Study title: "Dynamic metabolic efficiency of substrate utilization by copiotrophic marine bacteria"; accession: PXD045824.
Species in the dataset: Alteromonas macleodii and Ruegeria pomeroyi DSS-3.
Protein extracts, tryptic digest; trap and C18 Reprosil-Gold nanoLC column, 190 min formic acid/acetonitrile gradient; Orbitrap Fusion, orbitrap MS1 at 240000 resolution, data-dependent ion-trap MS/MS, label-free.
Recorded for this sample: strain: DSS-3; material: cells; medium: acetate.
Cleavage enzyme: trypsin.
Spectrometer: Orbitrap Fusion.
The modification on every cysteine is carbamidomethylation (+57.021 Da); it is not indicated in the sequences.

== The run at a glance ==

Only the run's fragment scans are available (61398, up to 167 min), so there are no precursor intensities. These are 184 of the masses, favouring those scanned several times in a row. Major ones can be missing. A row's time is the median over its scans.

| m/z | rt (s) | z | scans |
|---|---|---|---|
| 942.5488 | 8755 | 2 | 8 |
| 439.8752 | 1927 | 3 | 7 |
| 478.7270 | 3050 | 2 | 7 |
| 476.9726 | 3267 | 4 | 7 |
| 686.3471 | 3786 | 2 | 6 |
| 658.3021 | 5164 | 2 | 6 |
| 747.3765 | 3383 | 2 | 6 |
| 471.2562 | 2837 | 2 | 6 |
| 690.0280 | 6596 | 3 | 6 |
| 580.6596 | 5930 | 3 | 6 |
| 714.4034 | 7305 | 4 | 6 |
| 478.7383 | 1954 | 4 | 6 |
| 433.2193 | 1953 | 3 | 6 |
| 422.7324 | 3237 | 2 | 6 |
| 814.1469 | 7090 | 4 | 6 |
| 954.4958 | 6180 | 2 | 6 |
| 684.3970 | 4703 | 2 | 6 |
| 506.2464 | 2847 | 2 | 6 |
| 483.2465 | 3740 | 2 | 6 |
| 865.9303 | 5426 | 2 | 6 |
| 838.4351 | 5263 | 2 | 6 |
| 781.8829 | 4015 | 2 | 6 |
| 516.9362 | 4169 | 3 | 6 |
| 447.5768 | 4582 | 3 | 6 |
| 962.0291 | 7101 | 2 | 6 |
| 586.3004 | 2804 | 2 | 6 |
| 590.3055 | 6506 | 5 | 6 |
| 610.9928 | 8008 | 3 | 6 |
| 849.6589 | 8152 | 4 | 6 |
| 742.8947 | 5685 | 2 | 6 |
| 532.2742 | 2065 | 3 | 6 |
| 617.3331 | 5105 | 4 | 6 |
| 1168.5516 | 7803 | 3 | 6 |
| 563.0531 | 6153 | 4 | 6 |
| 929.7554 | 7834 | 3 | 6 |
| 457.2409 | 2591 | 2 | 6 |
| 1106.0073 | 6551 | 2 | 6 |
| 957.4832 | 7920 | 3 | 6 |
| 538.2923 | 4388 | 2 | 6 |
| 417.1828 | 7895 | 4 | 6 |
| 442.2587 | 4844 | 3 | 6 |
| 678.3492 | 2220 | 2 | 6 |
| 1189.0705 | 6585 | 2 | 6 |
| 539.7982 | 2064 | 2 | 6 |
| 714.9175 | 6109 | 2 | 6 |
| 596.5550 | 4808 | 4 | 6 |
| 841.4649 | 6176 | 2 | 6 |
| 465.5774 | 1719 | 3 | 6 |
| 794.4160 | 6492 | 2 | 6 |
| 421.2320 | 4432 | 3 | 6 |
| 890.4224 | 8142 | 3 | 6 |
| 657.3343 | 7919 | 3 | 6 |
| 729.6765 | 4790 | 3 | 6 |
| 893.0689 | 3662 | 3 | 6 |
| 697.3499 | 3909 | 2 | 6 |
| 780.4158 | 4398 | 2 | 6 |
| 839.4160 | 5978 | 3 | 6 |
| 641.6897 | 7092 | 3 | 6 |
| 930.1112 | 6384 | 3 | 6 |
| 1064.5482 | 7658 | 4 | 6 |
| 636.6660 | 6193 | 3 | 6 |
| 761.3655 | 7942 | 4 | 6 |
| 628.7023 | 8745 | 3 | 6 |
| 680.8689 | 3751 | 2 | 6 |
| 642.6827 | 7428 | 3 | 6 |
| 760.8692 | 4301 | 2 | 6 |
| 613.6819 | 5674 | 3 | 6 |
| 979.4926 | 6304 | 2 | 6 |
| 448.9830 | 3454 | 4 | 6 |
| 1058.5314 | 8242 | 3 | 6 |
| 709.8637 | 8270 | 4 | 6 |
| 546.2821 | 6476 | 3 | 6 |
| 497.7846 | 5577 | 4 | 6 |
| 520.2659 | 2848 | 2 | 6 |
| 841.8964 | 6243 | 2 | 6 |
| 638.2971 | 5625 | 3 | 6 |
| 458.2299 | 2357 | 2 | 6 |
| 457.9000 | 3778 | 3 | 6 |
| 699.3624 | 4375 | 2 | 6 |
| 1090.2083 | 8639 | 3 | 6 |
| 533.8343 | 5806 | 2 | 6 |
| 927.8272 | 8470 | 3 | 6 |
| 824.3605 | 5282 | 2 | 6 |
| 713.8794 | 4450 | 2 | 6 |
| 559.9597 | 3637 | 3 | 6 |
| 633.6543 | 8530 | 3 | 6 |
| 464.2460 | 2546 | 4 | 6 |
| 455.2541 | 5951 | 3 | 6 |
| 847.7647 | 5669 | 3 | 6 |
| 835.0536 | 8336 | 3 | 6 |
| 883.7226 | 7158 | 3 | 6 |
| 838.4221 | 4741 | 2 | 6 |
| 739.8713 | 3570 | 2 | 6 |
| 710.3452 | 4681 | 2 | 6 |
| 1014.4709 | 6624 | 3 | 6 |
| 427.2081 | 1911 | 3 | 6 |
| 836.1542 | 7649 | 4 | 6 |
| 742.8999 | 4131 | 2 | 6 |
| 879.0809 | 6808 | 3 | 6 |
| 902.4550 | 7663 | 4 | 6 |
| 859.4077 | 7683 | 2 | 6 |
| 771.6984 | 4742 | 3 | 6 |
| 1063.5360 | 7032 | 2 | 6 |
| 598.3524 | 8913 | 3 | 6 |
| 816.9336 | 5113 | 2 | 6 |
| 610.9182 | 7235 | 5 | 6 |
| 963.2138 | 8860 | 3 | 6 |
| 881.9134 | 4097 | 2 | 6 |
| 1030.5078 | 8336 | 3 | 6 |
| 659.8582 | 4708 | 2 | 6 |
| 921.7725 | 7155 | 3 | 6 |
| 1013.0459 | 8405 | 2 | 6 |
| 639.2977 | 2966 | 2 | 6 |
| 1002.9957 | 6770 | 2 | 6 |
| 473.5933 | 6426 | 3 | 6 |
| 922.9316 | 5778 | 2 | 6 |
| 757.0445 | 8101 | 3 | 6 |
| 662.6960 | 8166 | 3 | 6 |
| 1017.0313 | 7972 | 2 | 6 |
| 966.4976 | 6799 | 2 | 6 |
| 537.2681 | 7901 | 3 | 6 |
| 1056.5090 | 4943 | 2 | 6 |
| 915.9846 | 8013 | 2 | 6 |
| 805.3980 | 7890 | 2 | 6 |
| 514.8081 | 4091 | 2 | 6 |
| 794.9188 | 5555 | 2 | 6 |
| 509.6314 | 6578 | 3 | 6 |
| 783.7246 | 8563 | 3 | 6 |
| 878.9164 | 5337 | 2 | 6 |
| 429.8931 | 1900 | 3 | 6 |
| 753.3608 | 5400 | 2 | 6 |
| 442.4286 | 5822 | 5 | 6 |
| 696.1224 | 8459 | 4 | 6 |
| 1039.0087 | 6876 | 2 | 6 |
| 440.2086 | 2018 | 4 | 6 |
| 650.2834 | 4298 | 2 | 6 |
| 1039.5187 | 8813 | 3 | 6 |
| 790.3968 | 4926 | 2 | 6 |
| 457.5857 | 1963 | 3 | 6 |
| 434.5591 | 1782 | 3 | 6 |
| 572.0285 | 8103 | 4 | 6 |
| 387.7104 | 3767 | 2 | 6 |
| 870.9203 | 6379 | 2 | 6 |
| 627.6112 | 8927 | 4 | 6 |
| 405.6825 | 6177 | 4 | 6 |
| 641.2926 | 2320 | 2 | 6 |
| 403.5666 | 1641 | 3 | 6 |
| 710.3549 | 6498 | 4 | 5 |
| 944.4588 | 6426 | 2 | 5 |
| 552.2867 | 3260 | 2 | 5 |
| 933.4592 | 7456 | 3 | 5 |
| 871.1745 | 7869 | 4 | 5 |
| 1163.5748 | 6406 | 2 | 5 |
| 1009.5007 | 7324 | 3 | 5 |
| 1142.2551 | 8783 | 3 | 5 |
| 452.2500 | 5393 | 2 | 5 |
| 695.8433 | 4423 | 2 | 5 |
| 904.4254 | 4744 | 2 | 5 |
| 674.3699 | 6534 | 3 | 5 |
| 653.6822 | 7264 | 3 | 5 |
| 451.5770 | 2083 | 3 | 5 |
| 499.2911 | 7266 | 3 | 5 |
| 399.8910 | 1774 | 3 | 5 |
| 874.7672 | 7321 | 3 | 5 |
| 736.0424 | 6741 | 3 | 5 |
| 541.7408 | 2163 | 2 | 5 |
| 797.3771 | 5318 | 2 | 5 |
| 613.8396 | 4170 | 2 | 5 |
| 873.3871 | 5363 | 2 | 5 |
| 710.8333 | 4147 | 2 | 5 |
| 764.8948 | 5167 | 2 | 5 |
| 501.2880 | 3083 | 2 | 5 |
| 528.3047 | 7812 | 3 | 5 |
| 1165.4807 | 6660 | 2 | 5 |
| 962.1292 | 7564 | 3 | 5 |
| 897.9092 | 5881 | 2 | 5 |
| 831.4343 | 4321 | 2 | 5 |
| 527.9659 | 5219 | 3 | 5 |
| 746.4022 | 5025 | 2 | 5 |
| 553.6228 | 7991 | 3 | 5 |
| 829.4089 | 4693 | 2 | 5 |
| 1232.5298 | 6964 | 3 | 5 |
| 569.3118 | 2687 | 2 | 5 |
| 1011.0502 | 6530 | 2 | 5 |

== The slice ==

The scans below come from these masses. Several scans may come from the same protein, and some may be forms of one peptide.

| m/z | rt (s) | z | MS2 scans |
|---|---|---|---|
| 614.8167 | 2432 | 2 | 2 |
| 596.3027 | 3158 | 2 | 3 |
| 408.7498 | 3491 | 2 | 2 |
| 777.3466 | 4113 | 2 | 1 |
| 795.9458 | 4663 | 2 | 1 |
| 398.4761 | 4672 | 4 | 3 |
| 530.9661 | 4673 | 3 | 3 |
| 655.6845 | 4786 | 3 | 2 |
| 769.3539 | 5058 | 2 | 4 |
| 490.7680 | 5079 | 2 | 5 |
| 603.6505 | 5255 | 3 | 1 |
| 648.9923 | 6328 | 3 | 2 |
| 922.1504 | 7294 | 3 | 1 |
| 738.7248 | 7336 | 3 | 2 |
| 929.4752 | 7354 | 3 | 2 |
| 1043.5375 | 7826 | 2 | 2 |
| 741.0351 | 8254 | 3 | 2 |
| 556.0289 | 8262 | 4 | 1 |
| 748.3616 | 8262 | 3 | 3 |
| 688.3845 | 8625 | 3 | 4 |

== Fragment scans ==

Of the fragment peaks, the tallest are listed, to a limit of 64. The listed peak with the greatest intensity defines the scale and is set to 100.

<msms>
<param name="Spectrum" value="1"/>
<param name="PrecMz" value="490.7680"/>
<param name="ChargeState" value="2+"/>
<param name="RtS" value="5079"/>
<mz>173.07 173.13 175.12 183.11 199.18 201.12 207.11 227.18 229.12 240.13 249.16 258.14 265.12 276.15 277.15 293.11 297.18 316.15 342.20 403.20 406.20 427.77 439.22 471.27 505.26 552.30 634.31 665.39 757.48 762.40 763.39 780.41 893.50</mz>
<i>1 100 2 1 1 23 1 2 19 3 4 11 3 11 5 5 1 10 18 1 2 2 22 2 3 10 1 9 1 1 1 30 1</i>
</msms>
Sequences that fit: {"SLDLLYEK": "secure"}
Marked peaks:
a2: 173.13
b2-H2O: 183.11
LL-CO internal: 199.18
b2: 201.12
LL internal: 227.18
LD internal: 229.12
LY-CO internal: 249.16
y2-H2O: 258.14
YE-CO internal: 265.12
y2: 276.15
LY internal: 277.15
YE internal: 293.11
b3: 316.15
LDL internal: 342.20
LYE internal: 406.20
y3: 439.22
DLLY internal: 505.26
y4: 552.30
y5: 665.39
y6-H2O: 762.40
y6-NH3: 763.39
y6: 780.41
y7: 893.50

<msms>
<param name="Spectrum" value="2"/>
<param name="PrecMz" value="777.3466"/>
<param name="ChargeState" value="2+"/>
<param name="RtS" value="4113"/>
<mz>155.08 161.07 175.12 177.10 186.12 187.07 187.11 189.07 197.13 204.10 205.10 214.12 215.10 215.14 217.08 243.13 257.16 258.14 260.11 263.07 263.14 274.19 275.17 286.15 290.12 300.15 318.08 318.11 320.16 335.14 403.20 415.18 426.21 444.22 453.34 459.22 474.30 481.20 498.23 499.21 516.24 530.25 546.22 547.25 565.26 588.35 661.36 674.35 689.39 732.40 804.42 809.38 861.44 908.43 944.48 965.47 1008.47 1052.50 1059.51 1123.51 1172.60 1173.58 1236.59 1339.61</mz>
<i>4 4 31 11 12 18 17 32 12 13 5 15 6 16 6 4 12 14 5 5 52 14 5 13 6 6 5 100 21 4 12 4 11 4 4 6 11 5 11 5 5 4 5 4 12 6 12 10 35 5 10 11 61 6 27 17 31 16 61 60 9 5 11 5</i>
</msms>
Sequences that fit: {"MGEIDM[+15.9949]GDTNSIVR": "secure"}
Marked peaks:
a2: 161.07
y1: 175.12
GE internal: 187.07
b2: 189.07
EI-CO internal: 215.14
DT internal: 217.08
EI internal: 243.13
y2-NH3: 257.16
DM[+15.9949] internal: 263.07
y2: 274.19
a3: 290.12
GEI internal: 300.15
b3: 318.11
GEID internal: 415.18
y4: 474.30
b5: 546.22
y5: 588.35
y6: 689.39
y7: 804.42
y8: 861.44
y9-CH4SO: 944.48
y9: 1008.47
y10-CH4SO: 1059.51
y10: 1123.51
y11-CH4SO: 1172.60
y11: 1236.59

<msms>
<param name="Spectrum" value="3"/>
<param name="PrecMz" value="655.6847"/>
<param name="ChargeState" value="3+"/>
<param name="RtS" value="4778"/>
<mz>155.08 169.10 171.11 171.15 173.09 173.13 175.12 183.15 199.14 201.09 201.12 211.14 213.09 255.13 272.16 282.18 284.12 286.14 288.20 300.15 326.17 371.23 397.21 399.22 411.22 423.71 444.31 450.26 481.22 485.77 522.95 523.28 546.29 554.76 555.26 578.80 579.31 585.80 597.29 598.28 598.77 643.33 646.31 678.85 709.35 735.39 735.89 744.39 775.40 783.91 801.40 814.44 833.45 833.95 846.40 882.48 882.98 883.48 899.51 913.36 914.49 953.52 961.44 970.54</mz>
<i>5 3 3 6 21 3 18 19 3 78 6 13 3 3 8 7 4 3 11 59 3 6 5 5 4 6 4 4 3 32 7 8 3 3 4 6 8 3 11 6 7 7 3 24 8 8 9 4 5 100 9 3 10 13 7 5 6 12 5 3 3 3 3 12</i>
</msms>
Sequences that fit: {"AEVVPLAEADAPASAEIRR": "secure"}
Marked peaks:
AP internal: 169.10
VV-CO internal: 171.15
a2: 173.09
y1: 175.12
PL-CO internal: 183.15
VV internal: 199.14
b2: 201.09
PL internal: 211.14
a3: 272.16
PLA internal: 282.18
DAP internal: 284.12
b3: 300.15
a4: 371.23
b4: 399.22
y3: 444.31
y8++: 450.26
y9++: 485.77
y11++: 578.80
y11++ isotope: 579.31
PLAEAD internal: 597.29
y12++: 643.33
y13++: 678.85
y14++: 735.39
y14++ isotope: 735.89
y15-NH3++: 775.40
y15++: 783.91
y16++: 833.45
y16++ isotope: 833.95
y8-NH3: 882.48
y17++: 882.98
y17++ isotope: 883.48
y8: 899.51
y9-NH3: 953.52
y9: 970.54
Likely also present: LSFDHYEELR, charge 2, m/z 654.81; its peaks: b2 201.12, y2 288.20, y4 546.29, y5 709.35, y6 846.40, y7 961.44

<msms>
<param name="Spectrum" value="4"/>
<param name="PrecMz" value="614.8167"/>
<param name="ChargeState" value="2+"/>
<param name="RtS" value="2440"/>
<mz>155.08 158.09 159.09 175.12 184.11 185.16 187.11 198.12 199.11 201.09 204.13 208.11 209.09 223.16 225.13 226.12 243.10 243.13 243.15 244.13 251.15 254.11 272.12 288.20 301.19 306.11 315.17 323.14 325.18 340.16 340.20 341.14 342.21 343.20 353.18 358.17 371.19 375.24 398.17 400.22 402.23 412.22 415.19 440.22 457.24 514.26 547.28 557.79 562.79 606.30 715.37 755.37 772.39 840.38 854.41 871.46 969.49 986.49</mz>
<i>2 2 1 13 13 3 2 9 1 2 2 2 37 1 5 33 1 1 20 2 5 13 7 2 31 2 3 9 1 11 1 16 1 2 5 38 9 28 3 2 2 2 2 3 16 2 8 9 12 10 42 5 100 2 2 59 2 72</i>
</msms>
Sequences that fit: {"NKDVGPAGDSLR": "secure"}
Marked peaks:
GP internal: 155.08
y1-NH3: 158.09
y1: 175.12
b2-H2O: 225.13
b2-NH3: 226.12
b2: 243.15
KD internal: 244.13
DVG internal: 272.12
y2: 288.20
b3-H2O: 340.16
b3-NH3: 341.14
KDV internal: 343.20
b3: 358.17
y3: 375.24
KDVG internal: 400.22
b4-NH3: 440.22
b4: 457.24
b5: 514.26
y5: 547.28
y11++: 557.79
parent-NH3++: 606.30
y7: 715.37
y8-NH3: 755.37
y8: 772.39
y9: 871.46
y10: 986.49

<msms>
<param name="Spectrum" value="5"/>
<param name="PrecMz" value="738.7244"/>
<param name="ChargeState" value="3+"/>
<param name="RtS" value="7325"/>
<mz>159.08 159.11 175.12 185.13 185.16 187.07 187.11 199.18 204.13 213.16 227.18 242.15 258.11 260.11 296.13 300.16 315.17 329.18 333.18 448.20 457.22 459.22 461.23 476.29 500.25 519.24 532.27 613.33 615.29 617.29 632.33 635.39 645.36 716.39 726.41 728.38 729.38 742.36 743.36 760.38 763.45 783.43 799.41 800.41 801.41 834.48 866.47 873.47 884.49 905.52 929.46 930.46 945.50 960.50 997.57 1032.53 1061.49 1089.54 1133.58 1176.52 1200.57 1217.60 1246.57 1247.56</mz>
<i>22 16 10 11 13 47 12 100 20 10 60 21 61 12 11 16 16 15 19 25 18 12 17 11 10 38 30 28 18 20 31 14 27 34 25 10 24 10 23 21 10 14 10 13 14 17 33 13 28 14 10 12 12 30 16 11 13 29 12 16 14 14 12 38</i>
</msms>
Sequences that fit: {"KANADLIGTIQESLQIADEGK": "secure"}
Marked peaks:
y2-NH3: 187.11
y2: 204.13
ADL internal: 300.16
y3-H2O: 315.17
SLQ internal: 329.18
y3: 333.18
y4: 448.20
b5: 500.25
y5: 519.24
b6: 613.33
y6-NH3: 615.29
y6: 632.33
b7: 726.41
y7-H2O: 742.36
y7-NH3: 743.36
y7: 760.38
b8: 783.43
y15++: 801.41
b9-H2O: 866.47
y8: 873.47
b9: 884.49
y9: 960.50
b10: 997.57
y10: 1089.54
y11-NH3: 1200.57
y11: 1217.60
Likely also present: DAAMQFIAFSTSTQALADQAK, charge 3, m/z 739.03; its peaks: b2 187.07, b3 258.11, y4 461.23, y5 532.27, y6 645.36, y7 716.39, y9 945.50, y10 1032.53, y11 1133.58

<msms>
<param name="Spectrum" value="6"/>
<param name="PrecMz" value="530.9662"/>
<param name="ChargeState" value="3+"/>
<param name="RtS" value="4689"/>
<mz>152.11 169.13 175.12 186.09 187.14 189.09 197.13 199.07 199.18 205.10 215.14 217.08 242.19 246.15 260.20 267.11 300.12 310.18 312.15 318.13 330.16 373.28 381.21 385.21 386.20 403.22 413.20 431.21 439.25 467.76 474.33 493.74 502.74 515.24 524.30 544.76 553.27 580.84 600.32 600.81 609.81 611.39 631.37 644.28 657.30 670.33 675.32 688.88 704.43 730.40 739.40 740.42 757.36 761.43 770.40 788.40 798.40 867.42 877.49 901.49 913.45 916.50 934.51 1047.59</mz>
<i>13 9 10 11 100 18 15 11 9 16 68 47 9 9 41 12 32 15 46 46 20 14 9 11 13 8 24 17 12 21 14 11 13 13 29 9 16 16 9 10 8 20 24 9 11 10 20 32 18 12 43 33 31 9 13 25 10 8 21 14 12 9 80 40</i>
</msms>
Sequences that fit: {"ITDTLLGHEHTLLK": "secure"}
Marked peaks:
y3++: 187.14
TD-CO internal: 189.09
b2-H2O: 197.13
TD-H2O internal: 199.07
b2: 215.14
TD internal: 217.08
y2-H2O: 242.19
y2: 260.20
HE internal: 267.11
TDT-H2O internal: 300.12
b3-H2O: 312.15
TDT internal: 318.13
b3: 330.16
y3: 373.28
a4: 403.22
b4-H2O: 413.20
b4: 431.21
y7++: 439.25
y8++: 467.76
y4: 474.33
y9++: 524.30
y10++: 580.84
b11++: 609.81
y5: 611.39
y11++: 631.37
y12++: 688.88
y13-H2O++: 730.40
y13++: 739.40
y7: 877.49
y8-H2O: 916.50
y8: 934.51
y9: 1047.59

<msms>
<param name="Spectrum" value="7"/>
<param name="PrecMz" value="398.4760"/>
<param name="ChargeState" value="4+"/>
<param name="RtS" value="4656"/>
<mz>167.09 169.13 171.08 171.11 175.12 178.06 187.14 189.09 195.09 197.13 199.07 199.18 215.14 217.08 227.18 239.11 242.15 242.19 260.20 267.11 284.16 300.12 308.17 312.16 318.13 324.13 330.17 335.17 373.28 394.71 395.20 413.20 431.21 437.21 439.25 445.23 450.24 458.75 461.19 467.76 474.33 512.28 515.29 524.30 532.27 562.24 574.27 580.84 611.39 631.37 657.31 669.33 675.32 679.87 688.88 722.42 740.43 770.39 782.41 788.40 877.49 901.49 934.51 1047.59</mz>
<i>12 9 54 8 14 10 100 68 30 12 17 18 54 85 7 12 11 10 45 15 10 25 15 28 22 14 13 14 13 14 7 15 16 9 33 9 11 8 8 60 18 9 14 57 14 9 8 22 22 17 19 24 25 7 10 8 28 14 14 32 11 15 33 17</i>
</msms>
Same neutral mass as scan 6, at another charge. Shared peaks include that scan's y7, y7++, y8, y8++, y9, y9++, y10++ and y12++.
Sequences that fit: {"ITDTLLGHEHTLLK": "secure"}
Marked peaks:
GH-CO internal: 167.09
LG internal: 171.11
y3++: 187.14
TD-CO internal: 189.09
GH internal: 195.09
b2-H2O: 197.13
TD-H2O internal: 199.07
LL-CO internal: 199.18
b2: 215.14
TD internal: 217.08
LL internal: 227.18
HT internal: 239.11
y2-H2O: 242.19
y2: 260.20
HE internal: 267.11
TDT-H2O internal: 300.12
LGH internal: 308.17
b3-H2O: 312.16
TDT internal: 318.13
GHE internal: 324.13
b3: 330.17
y3: 373.28
b4-H2O: 413.20
b4: 431.21
y7++: 439.25
y8-H2O++: 458.75
GHEH internal: 461.19
y8++: 467.76
y4: 474.33
y9-H2O++: 515.29
y9++: 524.30
y10++: 580.84
y5: 611.39
y12-H2O++: 679.87
y12++: 688.88
y6-H2O: 722.42
y6: 740.43
y7: 877.49
y8: 934.51
y9: 1047.59

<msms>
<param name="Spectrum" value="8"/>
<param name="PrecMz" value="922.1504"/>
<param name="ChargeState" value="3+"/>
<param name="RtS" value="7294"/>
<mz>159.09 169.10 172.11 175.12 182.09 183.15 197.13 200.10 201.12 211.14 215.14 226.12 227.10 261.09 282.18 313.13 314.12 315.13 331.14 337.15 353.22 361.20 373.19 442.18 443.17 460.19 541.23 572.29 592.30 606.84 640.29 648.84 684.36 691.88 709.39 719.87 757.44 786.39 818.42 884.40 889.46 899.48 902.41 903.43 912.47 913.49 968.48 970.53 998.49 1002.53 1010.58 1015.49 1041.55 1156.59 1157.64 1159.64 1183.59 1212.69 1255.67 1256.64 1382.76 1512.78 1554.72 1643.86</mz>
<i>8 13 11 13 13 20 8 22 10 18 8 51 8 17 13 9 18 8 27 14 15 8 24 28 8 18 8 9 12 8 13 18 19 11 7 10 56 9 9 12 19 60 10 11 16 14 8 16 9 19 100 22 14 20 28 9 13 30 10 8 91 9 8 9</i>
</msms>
Sequences that fit: {"LTELDSQDIPALAAAVDAAPEGEQVIK": "probable"}
Marked peaks:
b2-H2O: 197.13
b2: 215.14
b5: 572.29
y17-NH3++: 818.42
b8-H2O: 884.40
y8: 899.48
b8: 902.41
y9: 970.53
b9: 1015.49
y10: 1041.55
y11: 1156.59
b11: 1183.59
y12: 1255.67
Likely also present: QAMEPQFPGVPLSVWR, charge 2, m/z 921.47; its peaks: y1 175.12, b2 200.10, b3 331.14, y2 361.20, b4 460.19, y6 757.44, y9 1010.58, y10 1157.64, y12 1382.76

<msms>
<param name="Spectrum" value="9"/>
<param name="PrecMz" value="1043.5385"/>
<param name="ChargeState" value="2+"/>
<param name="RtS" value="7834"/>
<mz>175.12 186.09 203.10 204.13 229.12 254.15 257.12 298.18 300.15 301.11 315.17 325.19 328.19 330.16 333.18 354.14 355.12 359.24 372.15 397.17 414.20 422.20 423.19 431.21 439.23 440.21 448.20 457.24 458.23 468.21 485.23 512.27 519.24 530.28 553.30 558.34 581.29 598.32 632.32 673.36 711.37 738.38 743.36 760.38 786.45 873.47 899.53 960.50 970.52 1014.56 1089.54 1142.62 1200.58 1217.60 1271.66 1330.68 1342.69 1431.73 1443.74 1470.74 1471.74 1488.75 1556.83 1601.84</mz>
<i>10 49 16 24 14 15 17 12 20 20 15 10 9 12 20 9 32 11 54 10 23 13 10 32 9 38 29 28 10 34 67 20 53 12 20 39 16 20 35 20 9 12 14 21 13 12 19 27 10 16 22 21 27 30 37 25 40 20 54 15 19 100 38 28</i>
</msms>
Relative to scan 5, the neutral mass is about 128.09 Da lighter. Recurring here: that scan's y4, y5, y6, y7, y8, y9, y10 and y11. Shifted by that mass: scan 5's b5 to 372.15 (b4 here), b6 to 485.23 (b5 here), b7 to 598.32 (b6 here).
Sequences that fit: {"ANADLIGTIQESLQIADEGK": "secure"}
Marked peaks:
b2: 186.09
y2: 204.13
DL internal: 229.12
b3: 257.12
ADL internal: 300.15
NAD internal: 301.11
y3-H2O: 315.17
ESL internal: 330.16
y3: 333.18
b4-H2O: 354.14
b4-NH3: 355.12
b4: 372.15
NADL internal: 414.20
y4: 448.20
a5: 457.24
b5-NH3: 468.21
b5: 485.23
y5: 519.24
b6-NH3: 581.29
b6: 598.32
y6: 632.32
b8-H2O: 738.38
y7-NH3: 743.36
y7: 760.38
y8: 873.47
y9: 960.50
y10: 1089.54
y11-NH3: 1200.58
y11: 1217.60
y12: 1330.68
y13: 1431.73
y14-H2O: 1470.74
y14-H2O isotope: 1471.74
y14: 1488.75
y15: 1601.84
Likely also present: TTLDVLTAEQDLLDAQLAR, charge 2, m/z 1043.55; its peaks: y1 175.12, b2 203.10, y3 359.24, b4 431.21, b5 530.28, y5 558.34, y6 673.36, y7 786.45, y8 899.53, y9 1014.56, y10 1142.62, y11 1271.66, y12 1342.69, y13 1443.74, y14 1556.83

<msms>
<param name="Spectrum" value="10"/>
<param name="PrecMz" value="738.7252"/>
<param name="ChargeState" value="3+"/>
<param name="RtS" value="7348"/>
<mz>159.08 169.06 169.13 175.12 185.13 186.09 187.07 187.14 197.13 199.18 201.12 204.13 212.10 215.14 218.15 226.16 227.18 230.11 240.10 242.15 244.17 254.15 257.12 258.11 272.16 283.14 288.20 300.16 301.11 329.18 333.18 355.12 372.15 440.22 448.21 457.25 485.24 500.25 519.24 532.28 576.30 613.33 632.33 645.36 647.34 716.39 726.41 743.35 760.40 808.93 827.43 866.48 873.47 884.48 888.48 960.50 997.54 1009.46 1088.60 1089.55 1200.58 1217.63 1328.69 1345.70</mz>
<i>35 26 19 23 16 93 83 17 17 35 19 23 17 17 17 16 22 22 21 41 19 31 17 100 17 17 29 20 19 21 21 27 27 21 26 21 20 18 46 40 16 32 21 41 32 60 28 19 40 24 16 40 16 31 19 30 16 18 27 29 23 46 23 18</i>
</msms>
The same precursor as scan 5 and at about the same time. Recurring here: scan 5's y2, y3, y4, y5, y6, y8, y9 and y10.
Sequences that fit: {"KANADLIGTIQESLQIADEGK": "secure"}
Marked peaks:
y2: 204.13
IGT-H2O internal: 254.15
ANA internal: 257.12
IGT internal: 272.16
ADL internal: 300.16
NAD internal: 301.11
SLQ internal: 329.18
y3: 333.18
ANAD internal: 372.15
y4: 448.21
b5: 500.25
y5: 519.24
b6: 613.33
y6: 632.33
b7: 726.41
y7-NH3: 743.35
b9-H2O: 866.48
y8: 873.47
b9: 884.48
y9: 960.50
y10: 1089.55
y11-NH3: 1200.58
Likely also present: DAAMQFIAFSTSTQALADQAK, charge 3, m/z 739.03; its peaks: b2 187.07, y2 218.15, b3 258.11, y5 532.28, y6 645.36, y7 716.39

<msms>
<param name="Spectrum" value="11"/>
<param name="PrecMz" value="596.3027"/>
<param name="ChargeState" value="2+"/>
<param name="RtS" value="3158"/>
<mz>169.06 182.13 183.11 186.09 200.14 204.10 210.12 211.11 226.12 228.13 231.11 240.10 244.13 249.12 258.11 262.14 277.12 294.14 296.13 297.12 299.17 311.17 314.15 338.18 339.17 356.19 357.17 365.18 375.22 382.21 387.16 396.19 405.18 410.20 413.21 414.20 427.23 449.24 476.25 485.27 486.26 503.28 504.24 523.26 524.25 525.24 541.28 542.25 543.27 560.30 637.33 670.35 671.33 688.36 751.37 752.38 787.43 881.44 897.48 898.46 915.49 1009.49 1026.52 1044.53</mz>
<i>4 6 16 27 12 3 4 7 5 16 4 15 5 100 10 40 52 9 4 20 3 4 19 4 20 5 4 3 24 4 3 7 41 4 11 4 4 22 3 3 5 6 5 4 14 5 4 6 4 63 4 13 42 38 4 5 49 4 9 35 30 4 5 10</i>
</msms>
Sequences that fit: {"FEQVQGQIDK": "secure"}
Marked peaks:
QG internal: 186.09
QV-CO internal: 200.14
QV internal: 228.13
EQ-H2O internal: 240.10
y2-H2O: 244.13
a2: 249.12
EQ internal: 258.11
y2: 262.14
b2: 277.12
GQI internal: 299.17
QGQ internal: 314.15
EQV-H2O internal: 339.17
QVQ internal: 356.19
EQV internal: 357.17
y3: 375.22
b3-H2O: 387.16
b3: 405.18
QVQG internal: 413.21
GQID internal: 414.20
QGQI internal: 427.23
y8-H2O++: 449.24
a4: 476.25
y4-H2O: 485.27
y4-NH3: 486.26
y4: 503.28
b4: 504.24
y5-NH3: 543.27
y5: 560.30
y6-H2O: 670.35
y6-NH3: 671.33
y6: 688.36
y7: 787.43
y8-H2O: 897.48
y8-NH3: 898.46
y8: 915.49
y9-H2O: 1026.52
y9: 1044.53

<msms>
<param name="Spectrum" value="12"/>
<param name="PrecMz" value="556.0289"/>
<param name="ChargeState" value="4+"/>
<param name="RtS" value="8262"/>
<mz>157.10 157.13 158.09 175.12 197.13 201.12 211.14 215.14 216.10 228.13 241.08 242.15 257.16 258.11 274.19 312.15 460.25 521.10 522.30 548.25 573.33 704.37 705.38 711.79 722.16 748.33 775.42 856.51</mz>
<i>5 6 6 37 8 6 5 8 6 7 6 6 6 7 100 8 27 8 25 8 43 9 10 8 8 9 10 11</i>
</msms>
Sequences that fit: {"FGSGAQAELQEISQAMLADVR": "probable"}
Marked peaks:
y1-NH3: 158.09
y1: 175.12
IS internal: 201.12
SQ internal: 216.10
LQ internal: 242.15
y2-NH3: 257.16
QE internal: 258.11
y2: 274.19
y4: 460.25
b6: 548.25
y5: 573.33
y6: 704.37
b8: 748.33

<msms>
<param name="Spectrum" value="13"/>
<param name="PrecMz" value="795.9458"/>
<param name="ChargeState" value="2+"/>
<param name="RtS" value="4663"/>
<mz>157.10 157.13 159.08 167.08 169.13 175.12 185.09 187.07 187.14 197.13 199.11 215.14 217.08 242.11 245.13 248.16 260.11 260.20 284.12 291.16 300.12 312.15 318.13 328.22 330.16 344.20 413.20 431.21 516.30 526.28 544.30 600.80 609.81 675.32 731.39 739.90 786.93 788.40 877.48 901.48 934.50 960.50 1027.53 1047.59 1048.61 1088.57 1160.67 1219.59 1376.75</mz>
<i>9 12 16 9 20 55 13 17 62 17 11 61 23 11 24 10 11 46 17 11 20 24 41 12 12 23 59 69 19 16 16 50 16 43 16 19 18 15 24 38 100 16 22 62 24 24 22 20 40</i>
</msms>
Same neutral mass as scan 6, at another charge and at about the same time. Shared peaks include that scan's b2, b3, b4, b11++, y2, y7, y8 and y9.
Sequences that fit: {"ITDTLLGHEHTLLK": "secure"}
Marked peaks:
a2: 187.14
b2-H2O: 197.13
b2: 215.14
TD internal: 217.08
y2: 260.20
TDT-H2O internal: 300.12
b3-H2O: 312.15
TDT internal: 318.13
TLL internal: 328.22
b3: 330.16
b4-H2O: 413.20
b4: 431.21
a5: 516.30
b5-H2O: 526.28
b5: 544.30
b11-H2O++: 600.80
b11++: 609.81
parent-H2O++: 786.93
y7: 877.48
y8: 934.50
y9: 1047.59
y10: 1160.67
y12: 1376.75

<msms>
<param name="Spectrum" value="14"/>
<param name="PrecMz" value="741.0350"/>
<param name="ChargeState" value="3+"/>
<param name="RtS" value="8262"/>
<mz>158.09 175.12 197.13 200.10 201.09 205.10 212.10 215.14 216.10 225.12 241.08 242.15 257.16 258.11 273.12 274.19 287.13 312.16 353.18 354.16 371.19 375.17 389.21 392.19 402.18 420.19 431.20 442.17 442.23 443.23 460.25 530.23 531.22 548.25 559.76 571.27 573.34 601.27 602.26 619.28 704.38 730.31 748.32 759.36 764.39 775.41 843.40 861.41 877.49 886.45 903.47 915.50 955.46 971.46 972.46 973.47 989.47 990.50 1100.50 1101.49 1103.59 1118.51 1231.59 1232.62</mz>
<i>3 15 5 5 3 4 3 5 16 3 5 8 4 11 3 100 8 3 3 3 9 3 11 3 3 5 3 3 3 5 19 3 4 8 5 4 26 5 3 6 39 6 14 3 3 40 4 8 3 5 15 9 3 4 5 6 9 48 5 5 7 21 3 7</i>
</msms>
Same neutral mass as scan 12, in a different charge state and at about the same time. Recurring here: that scan's b6, b8, y1, y2, y4, y5 and y6.
Sequences that fit: {"FGSGAQAELQEISQAMLADVR": "secure"}
Marked peaks:
y1-NH3: 158.09
y1: 175.12
AQ internal: 200.10
AE internal: 201.09
b2: 205.10
SQ internal: 216.10
LQ internal: 242.15
y2-NH3: 257.16
QE internal: 258.11
GSGA internal: 273.12
y2: 274.19
SQA internal: 287.13
ELQ-H2O internal: 353.18
ELQ internal: 371.19
y3: 389.21
a5: 392.19
b5-H2O: 402.18
b5: 420.19
QAEL internal: 442.23
y4: 460.25
b6-H2O: 530.23
b6-NH3: 531.22
b6: 548.25
y5: 573.34
b7-H2O: 601.27
b7-NH3: 602.26
b7: 619.28
y6: 704.38
b8-H2O: 730.31
b8: 748.32
y7: 775.41
b9-H2O: 843.40
b9: 861.41
y8-NH3: 886.45
y8: 903.47
b10-H2O: 971.46
y9-NH3: 973.47
b10: 989.47
y9: 990.50
b11-H2O: 1100.50
b11-NH3: 1101.49
y10: 1103.59
b11: 1118.51
b12: 1231.59
y11: 1232.62

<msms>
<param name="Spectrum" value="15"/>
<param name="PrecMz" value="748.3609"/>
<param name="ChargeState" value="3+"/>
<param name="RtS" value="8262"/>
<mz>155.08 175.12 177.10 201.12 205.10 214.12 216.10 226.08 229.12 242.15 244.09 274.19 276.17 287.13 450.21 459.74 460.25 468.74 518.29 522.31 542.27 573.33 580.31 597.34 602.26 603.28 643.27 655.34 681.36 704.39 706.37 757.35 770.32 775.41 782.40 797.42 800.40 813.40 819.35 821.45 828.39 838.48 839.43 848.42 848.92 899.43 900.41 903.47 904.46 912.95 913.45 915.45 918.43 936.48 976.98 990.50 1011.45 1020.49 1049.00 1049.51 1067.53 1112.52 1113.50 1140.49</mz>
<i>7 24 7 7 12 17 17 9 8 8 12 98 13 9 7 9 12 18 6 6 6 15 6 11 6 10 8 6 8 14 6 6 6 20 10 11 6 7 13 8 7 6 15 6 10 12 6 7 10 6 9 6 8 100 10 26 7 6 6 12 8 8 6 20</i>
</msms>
Compared with scan 12, the neutral mass is about 21.97 Da heavier. Recurring here: scan 12's y1, y2, y4 and y5.
Sequences that fit: {"FGSGAQAELQEISQAMLADVR + a sodium ion in place of a proton (+21.982 Da) (site open)": "probable"}
Marked peaks:
y1: 175.12
a2: 177.10
b2: 205.10
SGA internal: 216.10
y2: 274.19
SQA internal: 287.13
y4: 460.25
y5: 573.33
b7-NH3: 602.26
y7: 775.41
y15++: 848.42
y15++ isotope: 848.92
y8: 903.47
y9: 990.50
b10: 1011.45
b11: 1140.49

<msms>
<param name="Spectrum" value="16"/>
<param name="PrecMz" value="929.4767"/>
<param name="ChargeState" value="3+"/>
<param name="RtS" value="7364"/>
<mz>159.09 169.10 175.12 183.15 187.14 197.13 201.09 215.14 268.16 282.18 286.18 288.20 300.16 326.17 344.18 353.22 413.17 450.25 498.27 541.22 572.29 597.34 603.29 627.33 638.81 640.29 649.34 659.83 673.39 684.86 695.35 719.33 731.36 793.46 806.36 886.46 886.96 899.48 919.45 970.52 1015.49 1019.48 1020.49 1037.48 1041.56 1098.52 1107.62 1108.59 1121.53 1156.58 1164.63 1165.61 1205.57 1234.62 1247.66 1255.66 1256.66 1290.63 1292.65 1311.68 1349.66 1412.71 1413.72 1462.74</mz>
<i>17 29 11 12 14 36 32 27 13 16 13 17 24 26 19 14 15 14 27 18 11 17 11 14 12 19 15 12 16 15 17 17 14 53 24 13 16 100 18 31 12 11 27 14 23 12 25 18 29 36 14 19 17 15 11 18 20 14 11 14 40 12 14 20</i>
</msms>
Sequences that fit: {"LTELDSQDIPALAAAVDAAPEGEQVIK plus a sodium ion in place of a proton (+21.982 Da), site not determined": "uncertain"}
Marked peaks:
a2: 187.14
b2-H2O: 197.13
b2: 215.14
IPA internal: 282.18
b3-H2O: 326.17
b3: 344.18
PALA internal: 353.22
PEGE internal: 413.17
y8++: 450.25
PEGEQ internal: 541.22
b5: 572.29
PEGEQV internal: 640.29
y6: 673.39
y8: 899.48
y9: 970.52
b9: 1037.48
y10: 1041.56
y11: 1156.58
b11: 1205.57
y12: 1255.66
y12 isotope: 1256.66

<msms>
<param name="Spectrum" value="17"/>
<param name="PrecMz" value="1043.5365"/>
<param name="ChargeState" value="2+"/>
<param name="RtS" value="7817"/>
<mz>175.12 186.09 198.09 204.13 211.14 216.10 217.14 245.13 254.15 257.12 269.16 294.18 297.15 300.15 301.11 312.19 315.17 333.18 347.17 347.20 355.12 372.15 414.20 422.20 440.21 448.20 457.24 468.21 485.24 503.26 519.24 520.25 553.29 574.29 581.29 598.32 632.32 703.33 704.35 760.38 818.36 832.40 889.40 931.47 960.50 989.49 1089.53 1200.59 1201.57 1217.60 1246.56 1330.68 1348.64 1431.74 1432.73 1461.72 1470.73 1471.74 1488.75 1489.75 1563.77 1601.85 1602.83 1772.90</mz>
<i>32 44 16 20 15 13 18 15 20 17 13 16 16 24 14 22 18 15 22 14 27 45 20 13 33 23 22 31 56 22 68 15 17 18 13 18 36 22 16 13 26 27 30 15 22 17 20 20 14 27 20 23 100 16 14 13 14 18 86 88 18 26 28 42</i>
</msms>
The same precursor as scan 9 and at about the same time. Shared peaks include that scan's y6, y7, y9, y10, y11, y12, y14 and y15.
Sequences that fit: {"ANADLIGTIQESLQIADEGK": "secure"}
Marked peaks:
b2: 186.09
y2: 204.13
b3: 257.12
ADL internal: 300.15
NAD internal: 301.11
y3-H2O: 315.17
y3: 333.18
b4-NH3: 355.12
b4: 372.15
NADL internal: 414.20
y4: 448.20
a5: 457.24
b5-NH3: 468.21
b5: 485.24
y5: 519.24
b6-NH3: 581.29
b6: 598.32
y6: 632.32
y7: 760.38
y9: 960.50
y10: 1089.53
y11: 1217.60
y12: 1330.68
y14-H2O: 1470.73
y14-H2O isotope: 1471.74
y14: 1488.75
y14 isotope: 1489.75
y15: 1601.85

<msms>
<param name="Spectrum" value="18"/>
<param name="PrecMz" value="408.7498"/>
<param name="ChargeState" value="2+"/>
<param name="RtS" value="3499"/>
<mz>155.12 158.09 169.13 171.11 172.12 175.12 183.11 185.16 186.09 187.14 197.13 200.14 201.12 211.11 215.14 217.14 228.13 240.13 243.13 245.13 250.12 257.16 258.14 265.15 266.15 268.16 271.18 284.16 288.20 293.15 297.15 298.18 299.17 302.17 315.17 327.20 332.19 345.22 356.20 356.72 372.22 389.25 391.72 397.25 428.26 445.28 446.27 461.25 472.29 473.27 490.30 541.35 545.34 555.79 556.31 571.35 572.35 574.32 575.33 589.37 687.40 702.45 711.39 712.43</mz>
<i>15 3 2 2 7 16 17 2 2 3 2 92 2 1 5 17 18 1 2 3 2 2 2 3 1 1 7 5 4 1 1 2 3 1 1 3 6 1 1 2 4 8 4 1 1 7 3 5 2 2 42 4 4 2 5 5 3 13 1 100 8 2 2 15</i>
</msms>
Sequences that fit: {"NIVTTIR": "secure"}
Marked peaks:
y1-NH3: 158.09
y1: 175.12
VT-H2O internal: 183.11
TI-CO internal: 187.14
TI-H2O internal: 197.13
a2: 200.14
VT internal: 201.12
b2-NH3: 211.11
TI internal: 215.14
b2: 228.13
y2-NH3: 271.18
VTT-H2O internal: 284.16
y2: 288.20
VTT internal: 302.17
b3: 327.20
y3-NH3: 372.22
y3: 389.25
y4-H2O: 472.29
y4-NH3: 473.27
y4: 490.30
y5-H2O: 571.35
y5: 589.37
y6: 702.45
Likely also present: MLELGQK, charge 2, m/z 409.73; its peaks: b2 245.13, y3 332.19, y4 445.28, y5 574.32, y6 687.40

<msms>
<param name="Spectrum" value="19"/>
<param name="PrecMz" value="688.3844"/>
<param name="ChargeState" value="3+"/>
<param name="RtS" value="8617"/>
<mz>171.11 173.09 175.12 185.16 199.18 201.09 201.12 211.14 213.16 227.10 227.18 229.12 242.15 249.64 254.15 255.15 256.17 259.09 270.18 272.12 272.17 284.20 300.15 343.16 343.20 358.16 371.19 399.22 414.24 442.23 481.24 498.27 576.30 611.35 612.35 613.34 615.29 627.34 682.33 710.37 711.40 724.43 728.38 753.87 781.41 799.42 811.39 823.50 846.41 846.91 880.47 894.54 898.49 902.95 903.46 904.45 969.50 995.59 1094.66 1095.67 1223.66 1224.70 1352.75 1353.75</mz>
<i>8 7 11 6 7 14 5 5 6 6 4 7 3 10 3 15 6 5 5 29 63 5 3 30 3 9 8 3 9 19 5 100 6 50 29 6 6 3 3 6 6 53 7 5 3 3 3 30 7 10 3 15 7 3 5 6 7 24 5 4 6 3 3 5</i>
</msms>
Sequences that fit: {"AAEAVGLVEEVTAVILPEPR": "secure"}
Marked peaks:
AV internal: 171.11
TA internal: 173.09
y1: 175.12
LV-CO internal: 185.16
IL-CO internal: 199.18
AE internal: 201.09
VT internal: 201.12
LP internal: 211.14
LV internal: 213.16
PE internal: 227.10
IL internal: 227.18
VE internal: 229.12
y4++: 249.64
y2-NH3: 255.15
EE internal: 259.09
VGL internal: 270.18
b3: 272.12
y2: 272.17
AVI internal: 284.20
EAV internal: 300.15
b4: 343.16
VEE internal: 358.16
AEAV internal: 371.19
GLVE internal: 399.22
a5: 414.24
b5: 442.23
b6-H2O: 481.24
y4: 498.27
y5: 611.35
b8: 711.40
y6: 724.43
y7: 823.50
y8: 894.54
b10: 969.50
y9: 995.59
y10: 1094.66
y12: 1352.75

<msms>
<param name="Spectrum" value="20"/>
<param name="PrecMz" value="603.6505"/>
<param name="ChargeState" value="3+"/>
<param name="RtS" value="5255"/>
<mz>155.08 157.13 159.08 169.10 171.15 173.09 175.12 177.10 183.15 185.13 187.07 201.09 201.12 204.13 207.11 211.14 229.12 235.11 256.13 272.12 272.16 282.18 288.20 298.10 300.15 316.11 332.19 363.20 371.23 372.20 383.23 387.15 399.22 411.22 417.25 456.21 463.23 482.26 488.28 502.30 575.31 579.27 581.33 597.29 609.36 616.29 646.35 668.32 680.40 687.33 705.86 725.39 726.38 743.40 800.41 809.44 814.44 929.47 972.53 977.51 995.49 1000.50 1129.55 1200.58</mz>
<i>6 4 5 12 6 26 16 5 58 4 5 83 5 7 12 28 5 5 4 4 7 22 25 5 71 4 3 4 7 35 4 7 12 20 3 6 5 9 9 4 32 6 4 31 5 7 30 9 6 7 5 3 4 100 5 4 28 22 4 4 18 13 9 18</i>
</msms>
Relative to scan 3, the neutral mass is about 156.10 Da lighter. The peaks in common include that scan's b2, b3, b4 and y1. Moved by the same mass, divided by the ion's charge: scan 3's y3 to 288.20 (y2 here), y8 to 743.40 (y7 here), y8++ to 372.20 (y7++ here), y9 to 814.44 (y8 here), y15++ to 705.86 (y14++ here).
Sequences that fit: {"AEVVPLAEADAPASAEIR": "secure"}
Marked peaks:
LA-CO internal: 157.13
AS internal: 159.08
AP internal: 169.10
a2: 173.09
y1: 175.12
PL-CO internal: 183.15
LA internal: 185.13
AD internal: 187.07
b2: 201.09
EV-CO internal: 201.12
PL internal: 211.14
EV internal: 229.12
PAS internal: 256.13
AEA internal: 272.12
a3: 272.16
PLA internal: 282.18
y2: 288.20
EAD-H2O internal: 298.10
b3: 300.15
EAD internal: 316.11
y7-H2O++: 363.20
a4: 371.23
y7++: 372.20
AEAD internal: 387.15
b4: 399.22
PLAE internal: 411.22
y3: 417.25
PASAE internal: 456.21
PLAEA internal: 482.26
y4: 488.28
y5: 575.31
PLAEAD internal: 597.29
b6: 609.36
y6: 646.35
b7: 680.40
y14++: 705.86
y7-H2O: 725.39
y7-NH3: 726.38
y7: 743.40
b8: 809.44
y8: 814.44
y9: 929.47
b10: 995.49
y10: 1000.50
y11: 1129.55
y12: 1200.58

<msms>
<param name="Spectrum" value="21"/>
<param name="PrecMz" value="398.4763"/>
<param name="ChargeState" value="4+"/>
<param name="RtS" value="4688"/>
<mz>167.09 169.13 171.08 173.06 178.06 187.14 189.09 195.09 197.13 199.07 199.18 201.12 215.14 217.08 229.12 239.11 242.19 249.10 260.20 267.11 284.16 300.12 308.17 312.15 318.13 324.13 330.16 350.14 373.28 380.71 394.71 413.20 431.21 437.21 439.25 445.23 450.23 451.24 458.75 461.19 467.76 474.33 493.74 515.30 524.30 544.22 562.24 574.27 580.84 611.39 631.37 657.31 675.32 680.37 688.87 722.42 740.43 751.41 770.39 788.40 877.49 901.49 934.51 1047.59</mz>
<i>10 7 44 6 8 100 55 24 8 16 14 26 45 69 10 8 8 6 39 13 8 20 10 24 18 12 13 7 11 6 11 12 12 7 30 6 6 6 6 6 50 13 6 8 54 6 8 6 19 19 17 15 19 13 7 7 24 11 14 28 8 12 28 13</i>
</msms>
The same neutral mass as scan 6, at another charge and at about the same time. Recurring here: scan 6's y7++, y8, y8++, y9, y9++, y10++, y11++ and y12++.
Sequences that fit: {"ITDTLLGHEHTLLK": "secure"}
Marked peaks:
GH-CO internal: 167.09
y3++: 187.14
TD-CO internal: 189.09
GH internal: 195.09
b2-H2O: 197.13
TD-H2O internal: 199.07
b2: 215.14
TD internal: 217.08
HT internal: 239.11
y2-H2O: 242.19
HE-H2O internal: 249.10
y2: 260.20
HE internal: 267.11
TDT-H2O internal: 300.12
LGH internal: 308.17
b3-H2O: 312.15
TDT internal: 318.13
GHE internal: 324.13
b3: 330.16
y3: 373.28
b4-H2O: 413.20
b4: 431.21
y7++: 439.25
y8-H2O++: 458.75
GHEH internal: 461.19
y8++: 467.76
y4: 474.33
y9-H2O++: 515.30
y9++: 524.30
y10++: 580.84
y5: 611.39
y11++: 631.37
y12-NH3++: 680.37
y12++: 688.87
y6-H2O: 722.42
y6: 740.43
y7: 877.49
y8: 934.51
y9: 1047.59

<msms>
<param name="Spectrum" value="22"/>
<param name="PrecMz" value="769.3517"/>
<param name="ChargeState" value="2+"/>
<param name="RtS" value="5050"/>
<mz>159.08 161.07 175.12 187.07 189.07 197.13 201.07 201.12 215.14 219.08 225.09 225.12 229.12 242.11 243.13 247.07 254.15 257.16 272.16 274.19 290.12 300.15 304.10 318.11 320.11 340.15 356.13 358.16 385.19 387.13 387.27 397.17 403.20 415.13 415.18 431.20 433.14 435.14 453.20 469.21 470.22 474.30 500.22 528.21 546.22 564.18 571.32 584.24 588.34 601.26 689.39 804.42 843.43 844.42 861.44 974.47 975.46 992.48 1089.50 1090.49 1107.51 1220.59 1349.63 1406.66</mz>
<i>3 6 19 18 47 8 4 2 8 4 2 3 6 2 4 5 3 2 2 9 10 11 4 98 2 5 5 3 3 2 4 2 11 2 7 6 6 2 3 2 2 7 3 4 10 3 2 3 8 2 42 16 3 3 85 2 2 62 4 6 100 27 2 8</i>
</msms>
Relative to scan 2, the neutral mass is about 15.99 Da lighter. Recurring here: scan 2's b5, y1, y2, y4, y5, y6, y7 and y8. Shifted by that mass: scan 2's y9 to 992.48, y10 to 1107.51, y11 to 1220.59.
Sequences that fit: {"MGEIDMGDTNSIVR": "secure"}
Marked peaks:
GE-CO internal: 159.08
a2: 161.07
y1: 175.12
GE internal: 187.07
b2: 189.07
SI internal: 201.12
EI-CO internal: 215.14
DM-CO internal: 219.08
EI-H2O internal: 225.12
ID internal: 229.12
EI internal: 243.13
DM internal: 247.07
y2-NH3: 257.16
y2: 274.19
a3: 290.12
GEI internal: 300.15
DMG internal: 304.10
b3: 318.11
EID-H2O internal: 340.15
EID internal: 358.16
y3: 387.27
a4: 403.20
GEID internal: 415.18
b4: 431.20
y4: 474.30
b5-H2O: 528.21
b5: 546.22
y5-NH3: 571.32
y5: 588.34
y6: 689.39
y7: 804.42
y8-H2O: 843.43
y8-NH3: 844.42
y8: 861.44
y9-H2O: 974.47
y9-NH3: 975.46
y9: 992.48
y10-H2O: 1089.50
y10-NH3: 1090.49
y10: 1107.51
y11: 1220.59
y12: 1349.63
y13: 1406.66

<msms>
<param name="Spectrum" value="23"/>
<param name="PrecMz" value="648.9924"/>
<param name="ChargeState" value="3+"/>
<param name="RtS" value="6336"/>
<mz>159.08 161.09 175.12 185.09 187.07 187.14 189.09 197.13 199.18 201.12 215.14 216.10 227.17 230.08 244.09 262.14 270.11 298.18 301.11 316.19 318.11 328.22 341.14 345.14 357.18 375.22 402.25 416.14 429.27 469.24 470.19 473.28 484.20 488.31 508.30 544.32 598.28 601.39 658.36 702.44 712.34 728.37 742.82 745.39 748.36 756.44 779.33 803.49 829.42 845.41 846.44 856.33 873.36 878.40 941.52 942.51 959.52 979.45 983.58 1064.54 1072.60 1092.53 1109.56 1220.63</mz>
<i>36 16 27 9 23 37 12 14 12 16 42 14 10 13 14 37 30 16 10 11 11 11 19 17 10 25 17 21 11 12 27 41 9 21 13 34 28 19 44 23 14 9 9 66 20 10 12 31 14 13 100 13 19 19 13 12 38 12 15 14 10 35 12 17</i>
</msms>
Sequences that fit: {"DANDLTNELLTSNAANLR": "secure"}
Marked peaks:
a2: 159.08
y1: 175.12
b2: 187.07
LT-CO internal: 187.14
LT-H2O internal: 197.13
LL-CO internal: 199.18
LT internal: 215.14
TN internal: 216.10
LL internal: 227.17
ND internal: 230.08
NE internal: 244.09
b3: 301.11
LLT internal: 328.22
TNE internal: 345.14
NEL internal: 357.18
y3: 402.25
b4: 416.14
y4: 473.28
y5: 544.32
y6: 658.36
y7-NH3: 728.37
y7: 745.39
y8-NH3: 829.42
y8: 846.44
b8-NH3: 856.33
b8: 873.36
y9-H2O: 941.52
y9: 959.52
y10: 1072.60
Likely also present: TSDGRDFVTIKPGDAEVTTLLIDK, charge 4, m/z 648.60; its peaks: b2 189.09, y2 262.14, y3 375.22, y4 488.31, y5 601.39, y6 702.44, b7 779.33, y7 803.49, b8 878.40, b9 979.45, b10 1092.53, b11 1220.63

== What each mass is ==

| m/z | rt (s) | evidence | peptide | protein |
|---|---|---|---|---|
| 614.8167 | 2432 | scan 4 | NKDVGPAGDSLR | Tellurite resistance protein (Q5LP64) |
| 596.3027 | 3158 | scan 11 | FEQVQGQIDK | Tellurite resistance protein (Q5LP64) |
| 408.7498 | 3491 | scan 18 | NIVTTIR | Tellurite resistance protein (Q5LP64) |
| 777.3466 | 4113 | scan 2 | MGEIDM[+15.9949]GDTNSIVR | Tellurite resistance protein (Q5LP64) |
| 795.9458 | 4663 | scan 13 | ITDTLLGHEHTLLK | Tellurite resistance protein (Q5LP64) |
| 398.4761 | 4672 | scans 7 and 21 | ITDTLLGHEHTLLK | Tellurite resistance protein (Q5LP64) |
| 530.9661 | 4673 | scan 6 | ITDTLLGHEHTLLK | Tellurite resistance protein (Q5LP64) |
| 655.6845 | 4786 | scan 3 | AEVVPLAEADAPASAEIRR | Tellurite resistance protein (Q5LP64) |
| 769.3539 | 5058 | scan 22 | MGEIDMGDTNSIVR | Tellurite resistance protein (Q5LP64) |
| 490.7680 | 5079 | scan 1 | SLDLLYEK | Tellurite resistance protein (Q5LP64) |
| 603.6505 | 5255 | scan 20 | AEVVPLAEADAPASAEIR | Tellurite resistance protein (Q5LP64) |
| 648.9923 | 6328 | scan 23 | DANDLTNELLTSNAANLR | Tellurite resistance protein (Q5LP64) |
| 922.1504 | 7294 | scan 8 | LTELDSQDIPALAAAVDAAPEGEQVIK | Tellurite resistance protein (Q5LP64) |
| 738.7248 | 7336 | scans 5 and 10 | KANADLIGTIQESLQIADEGK | Tellurite resistance protein (Q5LP64) |
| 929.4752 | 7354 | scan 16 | LTELDSQDIPALAAAVDAAPEGEQVIK plus a sodium ion in place of a proton (+21.982 Da), site not determined (only a guess) | Tellurite resistance protein (Q5LP64), if the peptide is right |
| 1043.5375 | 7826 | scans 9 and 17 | ANADLIGTIQESLQIADEGK | Tellurite resistance protein (Q5LP64) |
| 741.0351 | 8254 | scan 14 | FGSGAQAELQEISQAMLADVR | Tellurite resistance protein (Q5LP64) |
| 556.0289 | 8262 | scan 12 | FGSGAQAELQEISQAMLADVR | Tellurite resistance protein (Q5LP64) |
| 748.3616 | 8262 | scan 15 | FGSGAQAELQEISQAMLADVR with a sodium ion in place of a proton (+21.982 Da); the site is not settled | Tellurite resistance protein (Q5LP64) |
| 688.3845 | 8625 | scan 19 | AAEAVGLVEEVTAVILPEPR | Tellurite resistance protein (Q5LP64) |

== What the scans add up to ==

- Scans 1, 2, 3, 4, 5, 6, 7, 8, 9, 10, 11, 12, 13, 14, 15, 17, 18, 19, 20, 21, 22 and 23: 14 peptides of Tellurite resistance protein (SPO2986, Q5LP64). These scans cover residues 9-47, 49-102, 135-158, 162-169, 188-214, 296-313 and 335-355 of its 396 residues. Scan 16 may belong here too.